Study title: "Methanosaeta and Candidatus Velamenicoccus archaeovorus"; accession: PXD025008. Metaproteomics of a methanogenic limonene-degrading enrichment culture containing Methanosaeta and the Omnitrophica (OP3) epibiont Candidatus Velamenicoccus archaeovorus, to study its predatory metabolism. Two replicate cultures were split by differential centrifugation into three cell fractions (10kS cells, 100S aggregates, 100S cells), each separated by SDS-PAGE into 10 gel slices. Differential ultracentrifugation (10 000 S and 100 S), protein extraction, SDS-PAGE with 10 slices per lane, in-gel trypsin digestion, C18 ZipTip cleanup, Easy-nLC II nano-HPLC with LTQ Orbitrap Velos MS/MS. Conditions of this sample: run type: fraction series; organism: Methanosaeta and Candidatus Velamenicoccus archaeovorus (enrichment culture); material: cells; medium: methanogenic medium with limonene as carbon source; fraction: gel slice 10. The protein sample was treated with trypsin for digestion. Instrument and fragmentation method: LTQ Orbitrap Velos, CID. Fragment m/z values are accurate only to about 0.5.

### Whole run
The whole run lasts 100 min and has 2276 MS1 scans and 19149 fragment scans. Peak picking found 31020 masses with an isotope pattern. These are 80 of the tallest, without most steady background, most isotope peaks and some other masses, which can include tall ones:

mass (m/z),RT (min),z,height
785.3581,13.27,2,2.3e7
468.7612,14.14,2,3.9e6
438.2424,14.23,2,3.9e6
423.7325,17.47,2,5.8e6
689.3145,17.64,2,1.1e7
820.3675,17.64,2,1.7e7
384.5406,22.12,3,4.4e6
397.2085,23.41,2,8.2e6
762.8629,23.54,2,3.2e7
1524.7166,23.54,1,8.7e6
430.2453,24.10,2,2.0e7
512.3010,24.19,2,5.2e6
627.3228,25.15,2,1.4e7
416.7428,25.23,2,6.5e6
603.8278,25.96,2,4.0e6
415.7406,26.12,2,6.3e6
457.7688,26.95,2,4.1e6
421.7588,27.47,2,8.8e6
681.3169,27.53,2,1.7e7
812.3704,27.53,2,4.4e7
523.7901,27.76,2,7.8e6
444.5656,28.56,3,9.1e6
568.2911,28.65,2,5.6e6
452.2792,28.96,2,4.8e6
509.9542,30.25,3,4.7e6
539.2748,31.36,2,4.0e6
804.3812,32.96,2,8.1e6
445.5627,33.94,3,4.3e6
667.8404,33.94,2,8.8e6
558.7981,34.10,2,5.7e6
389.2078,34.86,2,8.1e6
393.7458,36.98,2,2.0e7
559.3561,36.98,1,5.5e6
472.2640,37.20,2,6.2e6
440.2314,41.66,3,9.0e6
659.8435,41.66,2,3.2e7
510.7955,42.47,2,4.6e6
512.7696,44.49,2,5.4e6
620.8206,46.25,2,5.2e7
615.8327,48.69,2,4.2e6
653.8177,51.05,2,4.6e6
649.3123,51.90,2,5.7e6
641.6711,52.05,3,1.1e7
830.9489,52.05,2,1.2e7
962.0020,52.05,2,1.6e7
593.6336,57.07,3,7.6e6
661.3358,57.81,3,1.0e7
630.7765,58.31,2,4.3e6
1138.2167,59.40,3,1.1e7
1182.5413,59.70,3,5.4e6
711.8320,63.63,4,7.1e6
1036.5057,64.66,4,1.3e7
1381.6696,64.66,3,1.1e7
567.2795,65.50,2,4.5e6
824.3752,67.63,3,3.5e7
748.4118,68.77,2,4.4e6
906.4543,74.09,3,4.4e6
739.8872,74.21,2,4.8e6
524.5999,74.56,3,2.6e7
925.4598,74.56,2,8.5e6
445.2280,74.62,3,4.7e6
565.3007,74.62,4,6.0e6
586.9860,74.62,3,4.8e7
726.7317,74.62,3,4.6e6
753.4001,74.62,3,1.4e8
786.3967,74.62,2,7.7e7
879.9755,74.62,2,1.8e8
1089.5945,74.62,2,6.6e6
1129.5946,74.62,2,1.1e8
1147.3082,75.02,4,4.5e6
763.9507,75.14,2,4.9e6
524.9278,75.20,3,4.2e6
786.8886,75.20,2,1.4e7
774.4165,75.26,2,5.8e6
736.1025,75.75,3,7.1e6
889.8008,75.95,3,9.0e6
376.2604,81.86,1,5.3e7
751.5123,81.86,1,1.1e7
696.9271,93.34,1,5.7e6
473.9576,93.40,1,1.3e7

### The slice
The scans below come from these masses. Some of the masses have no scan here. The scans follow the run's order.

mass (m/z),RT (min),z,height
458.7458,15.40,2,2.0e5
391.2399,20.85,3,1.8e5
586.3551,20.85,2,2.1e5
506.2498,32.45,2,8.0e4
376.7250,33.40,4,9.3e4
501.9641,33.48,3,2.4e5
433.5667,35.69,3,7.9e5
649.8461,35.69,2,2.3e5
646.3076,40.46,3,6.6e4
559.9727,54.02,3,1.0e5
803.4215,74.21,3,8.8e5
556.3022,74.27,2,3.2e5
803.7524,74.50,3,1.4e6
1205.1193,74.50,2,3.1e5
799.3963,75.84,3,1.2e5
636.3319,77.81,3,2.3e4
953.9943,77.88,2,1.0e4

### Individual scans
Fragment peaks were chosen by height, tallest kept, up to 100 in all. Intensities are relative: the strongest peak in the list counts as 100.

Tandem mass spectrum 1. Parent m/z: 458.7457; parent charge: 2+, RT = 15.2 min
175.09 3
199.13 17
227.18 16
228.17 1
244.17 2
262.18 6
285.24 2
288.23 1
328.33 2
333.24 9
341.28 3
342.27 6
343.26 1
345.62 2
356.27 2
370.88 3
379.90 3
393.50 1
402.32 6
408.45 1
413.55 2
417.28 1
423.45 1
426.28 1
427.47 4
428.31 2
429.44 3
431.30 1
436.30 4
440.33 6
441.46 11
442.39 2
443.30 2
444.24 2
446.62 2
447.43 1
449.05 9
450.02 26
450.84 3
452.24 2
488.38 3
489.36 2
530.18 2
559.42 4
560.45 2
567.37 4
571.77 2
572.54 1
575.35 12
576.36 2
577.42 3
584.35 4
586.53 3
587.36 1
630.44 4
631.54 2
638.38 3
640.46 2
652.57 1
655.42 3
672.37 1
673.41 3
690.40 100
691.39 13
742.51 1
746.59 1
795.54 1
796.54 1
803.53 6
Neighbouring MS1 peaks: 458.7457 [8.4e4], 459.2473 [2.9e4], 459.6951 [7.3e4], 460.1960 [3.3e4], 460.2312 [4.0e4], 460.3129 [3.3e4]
Ranked matches:
1. LLDNQASR (99%)
Ion assignments: y1 175.09 | a2 199.13 | b2 227.18 | y2 262.18 | y3 333.24 | b3 342.27 | y7++ 402.32 | precursor-H2O++ 450.02 | b5-NH3 567.37 | y5 575.35 | y5 13C 576.36 | b5 584.35 | b6-NH3 638.38 | b6 655.42 | y6-NH3 673.41 | y6 690.40 | y6 13C 691.39 | y7 803.53

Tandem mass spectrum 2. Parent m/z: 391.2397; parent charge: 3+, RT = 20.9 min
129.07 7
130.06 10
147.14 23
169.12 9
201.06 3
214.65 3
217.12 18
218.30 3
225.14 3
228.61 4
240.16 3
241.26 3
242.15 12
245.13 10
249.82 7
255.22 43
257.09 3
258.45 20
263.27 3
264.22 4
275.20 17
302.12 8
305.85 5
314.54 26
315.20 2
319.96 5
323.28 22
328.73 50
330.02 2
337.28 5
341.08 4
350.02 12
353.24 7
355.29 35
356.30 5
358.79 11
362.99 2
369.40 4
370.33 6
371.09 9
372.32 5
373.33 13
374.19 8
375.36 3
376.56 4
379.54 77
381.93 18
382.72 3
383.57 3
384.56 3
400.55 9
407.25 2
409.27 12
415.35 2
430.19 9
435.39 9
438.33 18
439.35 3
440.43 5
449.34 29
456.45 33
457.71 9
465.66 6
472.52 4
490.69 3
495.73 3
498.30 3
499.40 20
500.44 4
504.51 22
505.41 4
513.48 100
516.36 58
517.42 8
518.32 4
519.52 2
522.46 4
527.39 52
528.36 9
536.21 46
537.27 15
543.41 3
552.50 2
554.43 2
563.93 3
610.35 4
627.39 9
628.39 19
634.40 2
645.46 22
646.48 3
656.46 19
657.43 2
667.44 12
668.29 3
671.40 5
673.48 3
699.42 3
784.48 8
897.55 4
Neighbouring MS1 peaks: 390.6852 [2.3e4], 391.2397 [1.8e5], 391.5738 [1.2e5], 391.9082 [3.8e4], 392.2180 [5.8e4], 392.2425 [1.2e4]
Ranked matches:
1. KIITAEQLQK (99%)
Ion assignments: y1 147.14 | b2 242.15 | b5-H2O++ 255.22 | b5++ 264.22 | y2 275.20 | y5++ 323.28 | b6++ 328.73 | b3-H2O 337.28 | b3 355.29 | b3 13C 356.30 | y6++ 358.79 | y7++ 409.27 | b4-H2O 438.33 | b8++ 449.34 | b4 456.45 | y4-H2O 498.30 | y4-NH3 or a5 499.40 | b9-H2O++ 504.51 | b9++ 513.48 | y4 516.36 | y4 13C 517.42 | y9++ 522.46 | b5 527.39 | b5 13C 528.36 | y5-H2O 627.39 | y5-NH3 or a6 628.39 | y5 645.46 | y5 13C 646.48 | b6 656.46 | b6 13C 657.43 | b7 784.48 | b8 897.55

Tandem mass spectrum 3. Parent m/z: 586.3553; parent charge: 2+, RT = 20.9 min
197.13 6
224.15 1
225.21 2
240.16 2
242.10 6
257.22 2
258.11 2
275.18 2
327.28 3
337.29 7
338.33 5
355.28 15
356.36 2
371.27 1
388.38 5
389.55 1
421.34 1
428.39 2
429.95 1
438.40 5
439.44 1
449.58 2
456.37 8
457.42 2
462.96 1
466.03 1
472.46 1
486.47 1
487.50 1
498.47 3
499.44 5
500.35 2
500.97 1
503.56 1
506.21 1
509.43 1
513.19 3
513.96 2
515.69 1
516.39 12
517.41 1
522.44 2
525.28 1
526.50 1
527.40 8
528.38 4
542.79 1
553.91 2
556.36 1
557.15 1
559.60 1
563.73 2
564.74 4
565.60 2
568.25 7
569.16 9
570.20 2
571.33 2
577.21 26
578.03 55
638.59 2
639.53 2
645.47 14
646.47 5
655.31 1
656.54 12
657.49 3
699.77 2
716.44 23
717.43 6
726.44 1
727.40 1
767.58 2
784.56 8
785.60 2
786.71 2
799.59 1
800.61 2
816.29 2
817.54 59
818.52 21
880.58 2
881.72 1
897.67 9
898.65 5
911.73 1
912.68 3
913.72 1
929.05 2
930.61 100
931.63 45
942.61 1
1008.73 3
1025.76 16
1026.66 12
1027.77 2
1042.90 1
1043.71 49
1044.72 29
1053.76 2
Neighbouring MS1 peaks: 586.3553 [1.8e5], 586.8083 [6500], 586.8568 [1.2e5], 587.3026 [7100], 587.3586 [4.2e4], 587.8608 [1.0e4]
Same neutral mass as scan 2, at another charge and at about the same time. Recurring here: that scan's b4, b5, b6, b7, b8, y4, y5 and y9++.
Ranked matches:
1. KIITAEQLQK (99%)
Ion assignments: b2-NH3 225.21 | a3 327.28 | b3-H2O 337.29 | b3 355.28 | b3 13C 356.36 | y3 388.38 | y3 13C 389.55 | b4-H2O 438.40 | b4 456.37 | b4 13C 457.42 | y4-H2O 498.47 | y4 516.39 | y4 13C 517.41 | y9++ 522.44 | b5 527.40 | b5 13C 528.38 | precursor-H2O++ 577.21 | b6-H2O 638.59 | y5 645.47 | y5 13C 646.47 | b6 656.54 | b6 13C 657.49 | y6 716.44 | y6 13C 717.43 | b7-NH3 767.58 | b7 784.56 | b7 13C 785.60 | y7 817.54 | y7 13C 818.52 | b8 897.67 | b8 13C 898.65 | y8-H2O 912.68 | y8-H2O 13C 913.72 | y8 930.61 | y8 13C 931.63 | b9-NH3 1008.73 | b9 1025.76 | y9 1043.71 | y9 13C 1044.72

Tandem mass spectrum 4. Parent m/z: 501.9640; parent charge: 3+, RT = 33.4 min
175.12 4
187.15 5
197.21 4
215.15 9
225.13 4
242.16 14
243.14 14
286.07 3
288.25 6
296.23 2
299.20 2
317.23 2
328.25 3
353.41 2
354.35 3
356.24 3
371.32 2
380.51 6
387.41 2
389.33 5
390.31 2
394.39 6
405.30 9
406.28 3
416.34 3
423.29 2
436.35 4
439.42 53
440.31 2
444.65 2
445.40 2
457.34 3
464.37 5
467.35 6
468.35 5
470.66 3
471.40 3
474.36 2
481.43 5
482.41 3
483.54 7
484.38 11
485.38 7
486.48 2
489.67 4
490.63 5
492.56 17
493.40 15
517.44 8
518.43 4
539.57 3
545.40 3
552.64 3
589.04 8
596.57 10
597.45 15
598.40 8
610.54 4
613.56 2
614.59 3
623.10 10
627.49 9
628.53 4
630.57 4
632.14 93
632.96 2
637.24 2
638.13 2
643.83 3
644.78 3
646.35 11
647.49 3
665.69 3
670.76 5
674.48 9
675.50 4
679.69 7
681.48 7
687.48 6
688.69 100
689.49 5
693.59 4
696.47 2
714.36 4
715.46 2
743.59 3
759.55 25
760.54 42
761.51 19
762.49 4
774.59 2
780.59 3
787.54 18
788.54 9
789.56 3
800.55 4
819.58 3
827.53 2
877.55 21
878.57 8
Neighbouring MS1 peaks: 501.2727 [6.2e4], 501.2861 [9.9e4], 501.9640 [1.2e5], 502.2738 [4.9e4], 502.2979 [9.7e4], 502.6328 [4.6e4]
Ranked matches:
1. KIASVKPVEEYLK (99%)
Ion assignments: b2 or y2-H2O 242.16 | y3-H2O 405.30 | y3 423.29 | y7++ 439.42 | y10++ 596.57 | b11++ or y11-H2O++ 623.10 | b6 627.49 | b6 13C 628.53 | y11++ 632.14 | y5 681.48 | y12++ 688.69 | y6 780.59 | y7 877.55 | y7 13C 878.57

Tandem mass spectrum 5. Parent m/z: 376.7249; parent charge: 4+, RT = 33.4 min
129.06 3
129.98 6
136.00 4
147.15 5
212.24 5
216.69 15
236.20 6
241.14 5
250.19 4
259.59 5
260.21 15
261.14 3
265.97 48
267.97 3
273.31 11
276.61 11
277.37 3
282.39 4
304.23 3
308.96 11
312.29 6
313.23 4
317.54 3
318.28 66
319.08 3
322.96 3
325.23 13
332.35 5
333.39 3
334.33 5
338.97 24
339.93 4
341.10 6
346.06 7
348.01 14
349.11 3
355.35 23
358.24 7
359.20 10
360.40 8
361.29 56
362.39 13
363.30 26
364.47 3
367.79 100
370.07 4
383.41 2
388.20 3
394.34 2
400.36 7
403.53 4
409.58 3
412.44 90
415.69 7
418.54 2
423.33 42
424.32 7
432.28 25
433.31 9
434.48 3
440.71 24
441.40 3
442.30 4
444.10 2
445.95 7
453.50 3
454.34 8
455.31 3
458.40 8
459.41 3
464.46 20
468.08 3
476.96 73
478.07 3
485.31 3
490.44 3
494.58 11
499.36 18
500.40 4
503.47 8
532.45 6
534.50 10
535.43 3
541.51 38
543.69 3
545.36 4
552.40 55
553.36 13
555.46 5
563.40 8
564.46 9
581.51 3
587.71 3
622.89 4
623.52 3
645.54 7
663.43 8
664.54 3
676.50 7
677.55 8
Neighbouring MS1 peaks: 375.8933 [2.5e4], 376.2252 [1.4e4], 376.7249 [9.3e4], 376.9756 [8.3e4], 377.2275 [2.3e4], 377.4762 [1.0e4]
Ranked matches:
1. KIASVKPVEEYLK (99%)
Ion assignments: y1 147.15 | y2 260.21 | b9+++ 318.28 | b10+++ 361.29 | b4 400.36 | b8++ 412.44 | y3 423.33 | y3 13C 424.32 | b9++ 476.96 | b5 499.36 | b5 13C 500.40 | b10++ 541.51 | y4 552.40 | y4 13C 553.36 | y5-H2O 663.43 | y5-H2O 13C 664.54

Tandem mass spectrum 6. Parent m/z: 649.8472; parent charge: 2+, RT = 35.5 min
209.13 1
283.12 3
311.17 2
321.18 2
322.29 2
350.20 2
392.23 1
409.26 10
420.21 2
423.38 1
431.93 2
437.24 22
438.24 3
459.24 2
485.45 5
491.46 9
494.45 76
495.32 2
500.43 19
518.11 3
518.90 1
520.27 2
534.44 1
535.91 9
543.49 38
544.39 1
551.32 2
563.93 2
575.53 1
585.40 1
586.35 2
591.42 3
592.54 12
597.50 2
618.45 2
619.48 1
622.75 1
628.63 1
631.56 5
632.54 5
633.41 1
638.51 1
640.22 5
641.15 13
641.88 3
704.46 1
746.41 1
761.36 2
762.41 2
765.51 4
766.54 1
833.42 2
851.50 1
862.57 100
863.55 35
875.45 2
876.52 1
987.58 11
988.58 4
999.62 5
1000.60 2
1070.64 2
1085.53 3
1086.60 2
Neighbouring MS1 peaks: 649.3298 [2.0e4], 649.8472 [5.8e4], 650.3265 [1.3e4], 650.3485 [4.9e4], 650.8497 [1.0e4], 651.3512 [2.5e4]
Ranked matches:
1. DIAHPITQTFR (99%)
Ion assignments: a4 409.26 | y7++ 431.93 | b4 437.24 | b4 13C 438.24 | y8-H2O++ 491.46 | y8++ 500.43 | y9++ 535.91 | y10++ 592.54 | precursor-H2O++ 641.15 | y6 765.51 | y6 13C 766.54 | y7 862.57 | y7 13C 863.55 | y8 999.62 | y8 13C 1000.60 | y9 1070.64

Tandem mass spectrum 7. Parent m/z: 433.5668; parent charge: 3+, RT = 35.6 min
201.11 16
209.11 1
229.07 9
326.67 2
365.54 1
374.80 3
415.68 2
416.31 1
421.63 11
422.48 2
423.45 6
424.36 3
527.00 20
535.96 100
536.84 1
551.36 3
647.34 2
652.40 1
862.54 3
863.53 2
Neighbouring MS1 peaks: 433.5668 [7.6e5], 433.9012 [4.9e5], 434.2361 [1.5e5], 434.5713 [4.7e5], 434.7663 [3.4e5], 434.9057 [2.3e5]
Ranked matches:
1. DIAHPITQTFR (99%)
Ion assignments: a2 201.11 | b2 229.07 | y9-H2O++ 527.00 | y9++ 535.96 | y4 551.36 | b6 647.34 | y5 652.40 | y7 862.54 | y7 13C 863.53

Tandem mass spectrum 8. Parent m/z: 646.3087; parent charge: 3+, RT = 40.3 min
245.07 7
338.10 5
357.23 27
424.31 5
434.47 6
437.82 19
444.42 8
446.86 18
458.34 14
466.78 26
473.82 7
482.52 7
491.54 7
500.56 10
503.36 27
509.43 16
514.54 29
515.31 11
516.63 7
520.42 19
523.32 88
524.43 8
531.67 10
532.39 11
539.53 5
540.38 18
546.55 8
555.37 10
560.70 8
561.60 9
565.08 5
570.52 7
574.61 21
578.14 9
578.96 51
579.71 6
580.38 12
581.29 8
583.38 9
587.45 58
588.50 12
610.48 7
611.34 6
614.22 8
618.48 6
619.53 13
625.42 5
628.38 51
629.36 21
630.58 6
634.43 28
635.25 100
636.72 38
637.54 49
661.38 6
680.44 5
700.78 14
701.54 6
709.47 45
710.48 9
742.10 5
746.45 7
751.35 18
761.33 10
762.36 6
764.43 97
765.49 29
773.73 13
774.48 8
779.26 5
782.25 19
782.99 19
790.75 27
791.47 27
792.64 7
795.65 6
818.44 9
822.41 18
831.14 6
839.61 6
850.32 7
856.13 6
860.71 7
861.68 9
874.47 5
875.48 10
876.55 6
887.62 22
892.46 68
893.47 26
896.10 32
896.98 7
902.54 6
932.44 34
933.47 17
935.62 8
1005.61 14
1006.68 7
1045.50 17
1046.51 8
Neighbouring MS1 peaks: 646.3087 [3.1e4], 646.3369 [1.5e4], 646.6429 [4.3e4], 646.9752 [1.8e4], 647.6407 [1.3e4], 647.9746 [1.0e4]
Ranked matches:
1. VVHYDM[+15.9949]GNLQEDYPLK (99%)
Ion assignments: y3 357.23 | y7++ 446.86 | b8++ 466.78 | y8++ or y4-NH3 503.36 | y4 520.42 | b9++ 523.32 | b10++ 587.45 | y5 635.25 | b12++ 709.47 | y6-H2O 746.45 | b6 761.33 | b6 13C 762.36 | y6 764.43 | y6 13C 765.49 | b7 818.44 | y7-H2O 874.47 | y7-NH3 875.48 | y7-NH3 13C 876.55 | y7 892.46 | y7 13C 893.47 | b15++ 896.10 | b8 932.44 | b8 13C 933.47 | y8 1005.61 | y8 13C 1006.68 | b9 1045.50 | b9 13C 1046.51

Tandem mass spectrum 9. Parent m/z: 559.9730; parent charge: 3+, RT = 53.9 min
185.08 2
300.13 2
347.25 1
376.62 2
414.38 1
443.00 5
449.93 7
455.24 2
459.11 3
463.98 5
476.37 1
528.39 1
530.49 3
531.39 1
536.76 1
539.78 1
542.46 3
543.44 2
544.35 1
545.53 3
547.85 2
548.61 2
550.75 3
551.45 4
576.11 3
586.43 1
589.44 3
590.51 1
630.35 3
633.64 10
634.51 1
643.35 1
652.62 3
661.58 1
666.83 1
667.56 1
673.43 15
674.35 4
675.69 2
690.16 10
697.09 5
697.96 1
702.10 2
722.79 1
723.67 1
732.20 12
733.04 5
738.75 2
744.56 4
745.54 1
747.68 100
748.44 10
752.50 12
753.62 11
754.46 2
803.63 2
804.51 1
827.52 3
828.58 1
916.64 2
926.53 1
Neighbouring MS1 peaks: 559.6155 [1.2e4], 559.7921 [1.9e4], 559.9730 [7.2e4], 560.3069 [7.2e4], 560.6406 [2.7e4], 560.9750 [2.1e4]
Ranked matches:
1. AIDIDGNKVYLELSK (99%)
Ion assignments: b2 185.08 | b3 300.13 | b9++ 463.98 | b10++ 545.53 | y10++ 576.11 | y5 589.44 | y5 13C 590.51 | y11++ 633.64 | y12++ 690.16 | y13++ 747.68 | y6 752.50 | b8 827.52 | b8 13C 828.58

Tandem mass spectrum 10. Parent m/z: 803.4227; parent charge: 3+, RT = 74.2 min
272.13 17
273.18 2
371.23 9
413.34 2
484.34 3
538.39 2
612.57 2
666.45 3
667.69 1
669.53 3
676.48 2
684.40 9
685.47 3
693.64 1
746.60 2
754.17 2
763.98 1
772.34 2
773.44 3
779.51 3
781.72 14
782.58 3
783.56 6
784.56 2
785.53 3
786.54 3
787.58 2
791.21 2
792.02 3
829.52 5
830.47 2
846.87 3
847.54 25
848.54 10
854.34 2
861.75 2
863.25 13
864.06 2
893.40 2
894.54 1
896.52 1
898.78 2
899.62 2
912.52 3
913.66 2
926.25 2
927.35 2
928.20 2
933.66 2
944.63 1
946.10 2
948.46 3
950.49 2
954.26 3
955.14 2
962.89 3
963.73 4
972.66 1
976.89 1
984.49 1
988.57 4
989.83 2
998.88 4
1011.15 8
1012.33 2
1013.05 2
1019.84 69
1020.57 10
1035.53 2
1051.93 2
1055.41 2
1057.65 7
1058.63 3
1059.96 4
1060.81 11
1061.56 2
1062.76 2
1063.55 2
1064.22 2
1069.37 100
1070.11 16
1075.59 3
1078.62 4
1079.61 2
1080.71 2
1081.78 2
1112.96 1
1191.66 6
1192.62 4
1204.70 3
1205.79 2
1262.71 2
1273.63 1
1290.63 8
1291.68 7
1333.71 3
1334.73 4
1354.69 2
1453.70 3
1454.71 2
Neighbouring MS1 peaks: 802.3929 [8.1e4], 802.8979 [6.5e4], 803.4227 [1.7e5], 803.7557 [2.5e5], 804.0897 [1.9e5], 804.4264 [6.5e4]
Ranked matches:
1. LAVETGLYPIFEYENGQLVPR (99%)
Ion assignments: y2 272.13 | y3 371.23 | y4 484.34 | b7-H2O 666.45 | y6 669.53 | b7 684.40 | b7 13C 685.47 | y13++ 781.72 | y7 783.56 | y7 13C 784.56 | b8-H2O 829.52 | b8-H2O 13C 830.47 | b8 847.54 | b8 13C 848.54 | y14++ 863.25 | y8 912.52 | y8 13C 913.66 | b18++ 1019.84 | b10 1057.65 | b19++ 1069.37 | y9 1075.59 | b12 1333.71

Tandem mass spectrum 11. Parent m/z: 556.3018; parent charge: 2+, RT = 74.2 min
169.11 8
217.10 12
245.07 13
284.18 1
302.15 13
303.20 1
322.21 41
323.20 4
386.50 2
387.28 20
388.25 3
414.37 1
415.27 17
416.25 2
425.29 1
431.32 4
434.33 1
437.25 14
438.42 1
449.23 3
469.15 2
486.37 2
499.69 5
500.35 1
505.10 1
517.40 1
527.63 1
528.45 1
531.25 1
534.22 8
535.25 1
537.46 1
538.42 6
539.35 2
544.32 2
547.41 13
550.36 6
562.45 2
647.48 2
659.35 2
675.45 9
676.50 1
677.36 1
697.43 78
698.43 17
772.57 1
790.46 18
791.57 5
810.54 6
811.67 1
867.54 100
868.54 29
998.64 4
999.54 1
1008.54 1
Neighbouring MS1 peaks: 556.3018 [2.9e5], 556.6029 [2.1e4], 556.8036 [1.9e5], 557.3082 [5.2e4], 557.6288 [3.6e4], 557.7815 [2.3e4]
Ranked matches:
1. LMGLFIDFR (99%)
Ion assignments: a2 217.10 | b2 245.07 | b3 302.15 | y2 322.21 | a4 387.28 | b4 415.27 | b4 13C 416.25 | y3 437.25 | y3 13C 438.42 | y8++ 499.69 | precursor-H2O++ 547.41 | y4 550.36 | b5 562.45 | b6 675.45 | b6 13C 676.50 | y5 697.43 | y5 13C 698.43 | b7 790.46 | b7 13C 791.57 | y6 810.54 | y6 13C 811.67 | y7 867.54 | y7 13C 868.54 | y8 998.64 | y8 13C 999.54

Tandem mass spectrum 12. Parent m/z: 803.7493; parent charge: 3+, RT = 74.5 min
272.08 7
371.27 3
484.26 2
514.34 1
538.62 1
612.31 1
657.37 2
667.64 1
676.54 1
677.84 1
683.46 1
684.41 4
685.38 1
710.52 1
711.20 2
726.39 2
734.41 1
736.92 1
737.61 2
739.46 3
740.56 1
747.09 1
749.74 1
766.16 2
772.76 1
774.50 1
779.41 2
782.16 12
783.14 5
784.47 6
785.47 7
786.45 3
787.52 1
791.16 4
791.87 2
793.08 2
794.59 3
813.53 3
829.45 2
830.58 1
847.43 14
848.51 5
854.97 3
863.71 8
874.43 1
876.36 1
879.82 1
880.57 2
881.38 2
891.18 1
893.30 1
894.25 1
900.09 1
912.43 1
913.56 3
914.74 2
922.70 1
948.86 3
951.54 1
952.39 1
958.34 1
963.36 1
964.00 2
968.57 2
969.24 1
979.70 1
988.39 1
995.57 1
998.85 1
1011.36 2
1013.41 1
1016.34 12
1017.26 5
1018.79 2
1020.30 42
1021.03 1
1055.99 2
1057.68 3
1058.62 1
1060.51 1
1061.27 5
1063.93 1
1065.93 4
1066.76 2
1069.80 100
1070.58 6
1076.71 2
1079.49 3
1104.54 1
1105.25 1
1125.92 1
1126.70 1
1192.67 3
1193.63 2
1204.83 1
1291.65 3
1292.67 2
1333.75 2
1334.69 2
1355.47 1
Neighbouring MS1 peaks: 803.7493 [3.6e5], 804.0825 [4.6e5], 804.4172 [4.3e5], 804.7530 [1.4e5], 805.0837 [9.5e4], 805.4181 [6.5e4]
Compared with scan 10, the neutral mass is about 0.98 Da heavier. Shared peaks include scan 10's b8, b10, b18++, b19++, y2, y3, y13++ and y14++.
Ranked matches:
1. LAVETGLYPIFEYEN[+0.9840]GQLVPR (95%)
Ion assignments: y2 272.08 | y3 371.27 | b7 684.41 | b7 13C 685.38 | y13++ 782.16 | y7 784.47 | b14++ 813.53 | b8-H2O 829.45 | b8-H2O 13C 830.58 | b8 847.43 | b8 13C 848.51 | y14++ 863.71 | y8 913.56 | y8 13C 914.74 | b18++ 1020.30 | b10 1057.68 | b10 13C 1058.62 | b19++ 1069.80 | y9 1076.71

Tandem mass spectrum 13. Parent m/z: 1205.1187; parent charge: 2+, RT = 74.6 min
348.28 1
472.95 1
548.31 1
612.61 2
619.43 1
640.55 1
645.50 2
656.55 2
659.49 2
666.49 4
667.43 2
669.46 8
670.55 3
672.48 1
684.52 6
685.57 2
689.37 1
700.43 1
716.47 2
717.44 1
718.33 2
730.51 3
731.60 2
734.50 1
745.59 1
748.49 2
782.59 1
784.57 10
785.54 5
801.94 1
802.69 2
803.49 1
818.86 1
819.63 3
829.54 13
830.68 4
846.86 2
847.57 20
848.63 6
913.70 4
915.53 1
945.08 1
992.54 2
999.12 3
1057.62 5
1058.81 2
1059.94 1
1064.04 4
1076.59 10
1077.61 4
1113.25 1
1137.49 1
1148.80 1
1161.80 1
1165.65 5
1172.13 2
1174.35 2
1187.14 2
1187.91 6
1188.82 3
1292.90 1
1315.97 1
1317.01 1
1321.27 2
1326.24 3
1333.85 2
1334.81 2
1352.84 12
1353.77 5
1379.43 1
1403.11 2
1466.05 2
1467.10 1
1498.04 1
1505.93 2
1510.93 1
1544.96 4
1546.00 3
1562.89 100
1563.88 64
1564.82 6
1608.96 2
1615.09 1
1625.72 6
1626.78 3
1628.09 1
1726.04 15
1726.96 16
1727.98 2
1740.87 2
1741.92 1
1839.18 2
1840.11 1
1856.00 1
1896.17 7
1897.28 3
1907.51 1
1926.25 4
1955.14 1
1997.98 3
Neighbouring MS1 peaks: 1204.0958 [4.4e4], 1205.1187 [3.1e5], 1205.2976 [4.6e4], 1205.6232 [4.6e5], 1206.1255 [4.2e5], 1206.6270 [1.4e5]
Same neutral mass as scan 12, at another charge and at about the same time. Recurring here: scan 12's b7, b8, b10, y7, y8 and y9.
Ranked matches:
1. LAVETGLYPIFEYEN[+0.9840]GQLVPR (98%)
Ion assignments: y5 612.61 | b7-H2O 666.49 | b7-H2O 13C 667.43 | y6 669.46 | y6 13C 670.55 | b7 684.52 | b7 13C 685.57 | y7 784.57 | y7 13C 785.54 | a8 819.63 | b8-H2O 829.54 | b8-H2O 13C 830.68 | b8 847.57 | b8 13C 848.63 | y8 913.70 | y17++ 999.12 | b10 1057.62 | b10 13C 1058.81 | y9 1076.59 | y9 13C 1077.61 | b12 1333.85 | y11 1352.84 | y11 13C 1353.77 | y13-H2O 1544.96 | y13 1562.89 | y13 13C 1563.88 | b14 1625.72 | b14 13C 1626.78 | y14 1726.04 | y14 13C 1726.96 | y16 1896.17 | y16 13C 1897.28 | b17 1926.25

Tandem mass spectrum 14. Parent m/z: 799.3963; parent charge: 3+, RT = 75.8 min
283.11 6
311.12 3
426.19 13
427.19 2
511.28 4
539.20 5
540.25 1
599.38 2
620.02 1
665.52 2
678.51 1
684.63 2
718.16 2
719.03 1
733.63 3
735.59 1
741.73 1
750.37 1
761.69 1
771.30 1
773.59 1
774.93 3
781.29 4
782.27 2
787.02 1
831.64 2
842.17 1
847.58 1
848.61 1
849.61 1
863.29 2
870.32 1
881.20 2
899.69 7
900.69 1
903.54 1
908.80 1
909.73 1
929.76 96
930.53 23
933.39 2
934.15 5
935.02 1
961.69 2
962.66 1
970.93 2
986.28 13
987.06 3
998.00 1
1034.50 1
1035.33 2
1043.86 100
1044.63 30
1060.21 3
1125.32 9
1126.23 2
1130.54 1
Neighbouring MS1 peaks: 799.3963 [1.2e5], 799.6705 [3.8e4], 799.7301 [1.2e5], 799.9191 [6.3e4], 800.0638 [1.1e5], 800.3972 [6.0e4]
Ranked matches:
1. FYDLPVILSTAYDTFKEDMK (90%)
Ion assignments: a2 283.11 | b2 311.12 | b3 426.19 | b3 13C 427.19 | b4 539.20 | b4 13C 540.25 | y13++ 774.93 | y16++ 929.76 | y17++ 986.28 | y18++ 1043.86 | b18++ 1060.21 | y19++ 1125.32

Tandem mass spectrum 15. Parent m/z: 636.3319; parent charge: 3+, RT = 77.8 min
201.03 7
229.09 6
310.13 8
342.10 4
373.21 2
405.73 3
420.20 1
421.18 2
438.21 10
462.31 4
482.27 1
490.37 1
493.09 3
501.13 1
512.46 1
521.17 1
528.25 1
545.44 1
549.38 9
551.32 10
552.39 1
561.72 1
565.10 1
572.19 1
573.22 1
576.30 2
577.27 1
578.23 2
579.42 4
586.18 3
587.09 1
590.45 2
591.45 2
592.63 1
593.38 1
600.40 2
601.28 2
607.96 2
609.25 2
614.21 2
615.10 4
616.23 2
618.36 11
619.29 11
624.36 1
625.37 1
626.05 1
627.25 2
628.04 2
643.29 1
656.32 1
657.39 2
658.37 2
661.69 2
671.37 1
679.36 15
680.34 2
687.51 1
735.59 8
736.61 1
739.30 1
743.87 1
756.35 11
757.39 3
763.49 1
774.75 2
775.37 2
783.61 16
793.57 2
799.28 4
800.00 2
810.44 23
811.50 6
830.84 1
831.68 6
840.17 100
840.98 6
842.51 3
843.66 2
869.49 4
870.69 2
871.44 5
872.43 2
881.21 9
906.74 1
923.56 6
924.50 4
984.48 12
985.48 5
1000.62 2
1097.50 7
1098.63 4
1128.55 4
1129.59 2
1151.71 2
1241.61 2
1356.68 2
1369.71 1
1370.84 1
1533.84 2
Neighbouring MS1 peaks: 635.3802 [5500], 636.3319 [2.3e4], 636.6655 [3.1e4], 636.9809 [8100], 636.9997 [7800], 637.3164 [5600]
Ranked matches:
1. DIIDEAVDILMQLQYK (99%)
Ion assignments: a2 201.03 | b2 229.09 | y2 310.13 | b3 342.10 | y6++ 405.73 | y3 438.21 | y7++ 462.31 | b10++ 549.38 | y4 551.32 | y4 13C 552.39 | b5 586.18 | b5 13C 587.09 | b6 657.39 | y5 679.36 | y5 13C 680.34 | b13++ 735.59 | b7 756.35 | b7 13C 757.39 | y13++ 783.61 | y6 810.44 | y6 13C 811.50 | y14++ 840.17 | b8 871.44 | b8 13C 872.43 | b15++ 881.21 | y7 923.56 | y7 13C 924.50 | b9 984.48 | b9 13C 985.48 | b10 1097.50 | b10 13C 1098.63 | b12 1356.68

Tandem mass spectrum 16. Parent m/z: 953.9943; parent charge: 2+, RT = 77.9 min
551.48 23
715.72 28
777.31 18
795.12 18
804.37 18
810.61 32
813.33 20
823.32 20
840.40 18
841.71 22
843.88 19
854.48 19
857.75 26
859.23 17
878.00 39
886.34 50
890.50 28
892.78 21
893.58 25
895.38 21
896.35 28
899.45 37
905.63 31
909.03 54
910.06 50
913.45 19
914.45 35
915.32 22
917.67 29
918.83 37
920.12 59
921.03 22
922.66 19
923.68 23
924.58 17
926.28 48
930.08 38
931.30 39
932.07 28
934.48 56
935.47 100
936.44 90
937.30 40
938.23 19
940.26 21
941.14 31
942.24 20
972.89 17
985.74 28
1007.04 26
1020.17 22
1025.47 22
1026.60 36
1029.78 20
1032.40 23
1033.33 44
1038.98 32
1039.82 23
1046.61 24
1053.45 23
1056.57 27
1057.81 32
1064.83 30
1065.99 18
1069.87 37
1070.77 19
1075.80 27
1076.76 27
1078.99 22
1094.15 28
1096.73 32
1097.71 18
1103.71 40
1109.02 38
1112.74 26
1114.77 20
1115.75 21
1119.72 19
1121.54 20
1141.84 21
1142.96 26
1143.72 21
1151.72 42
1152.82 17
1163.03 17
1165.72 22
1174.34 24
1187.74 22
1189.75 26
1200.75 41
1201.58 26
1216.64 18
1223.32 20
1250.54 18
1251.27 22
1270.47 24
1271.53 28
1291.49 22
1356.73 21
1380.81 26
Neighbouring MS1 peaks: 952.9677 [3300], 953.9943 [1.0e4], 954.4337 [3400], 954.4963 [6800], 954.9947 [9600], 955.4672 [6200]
Same neutral mass as scan 15, at another charge and at about the same time. Recurring here: scan 15's b12, y4, y6 and y7.
Ranked matches:
1. DIIDEAVDILMQLQYK (90%)
Ion assignments: y4 551.48 | y6 810.61 | y7 923.68 | y7 13C 924.58 | y9 1151.72 | y9 13C 1152.82 | y10 1250.54 | b12 1356.73

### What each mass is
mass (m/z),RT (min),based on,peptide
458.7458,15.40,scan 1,LLDNQASR
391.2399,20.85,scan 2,KIITAEQLQK
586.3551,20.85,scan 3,KIITAEQLQK
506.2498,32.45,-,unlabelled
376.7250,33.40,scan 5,KIASVKPVEEYLK
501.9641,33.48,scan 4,KIASVKPVEEYLK
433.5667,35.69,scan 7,DIAHPITQTFR
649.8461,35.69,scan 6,DIAHPITQTFR
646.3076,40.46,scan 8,VVHYDM[+15.9949]GNLQEDYPLK
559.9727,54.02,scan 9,AIDIDGNKVYLELSK
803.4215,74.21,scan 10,LAVETGLYPIFEYENGQLVPR
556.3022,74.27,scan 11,LMGLFIDFR
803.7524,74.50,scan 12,LAVETGLYPIFEYEN[+0.9840]GQLVPR
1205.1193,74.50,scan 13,LAVETGLYPIFEYEN[+0.9840]GQLVPR
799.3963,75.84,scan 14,FYDLPVILSTAYDTFKEDMK
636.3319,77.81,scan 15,DIIDEAVDILMQLQYK
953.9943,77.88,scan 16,DIIDEAVDILMQLQYK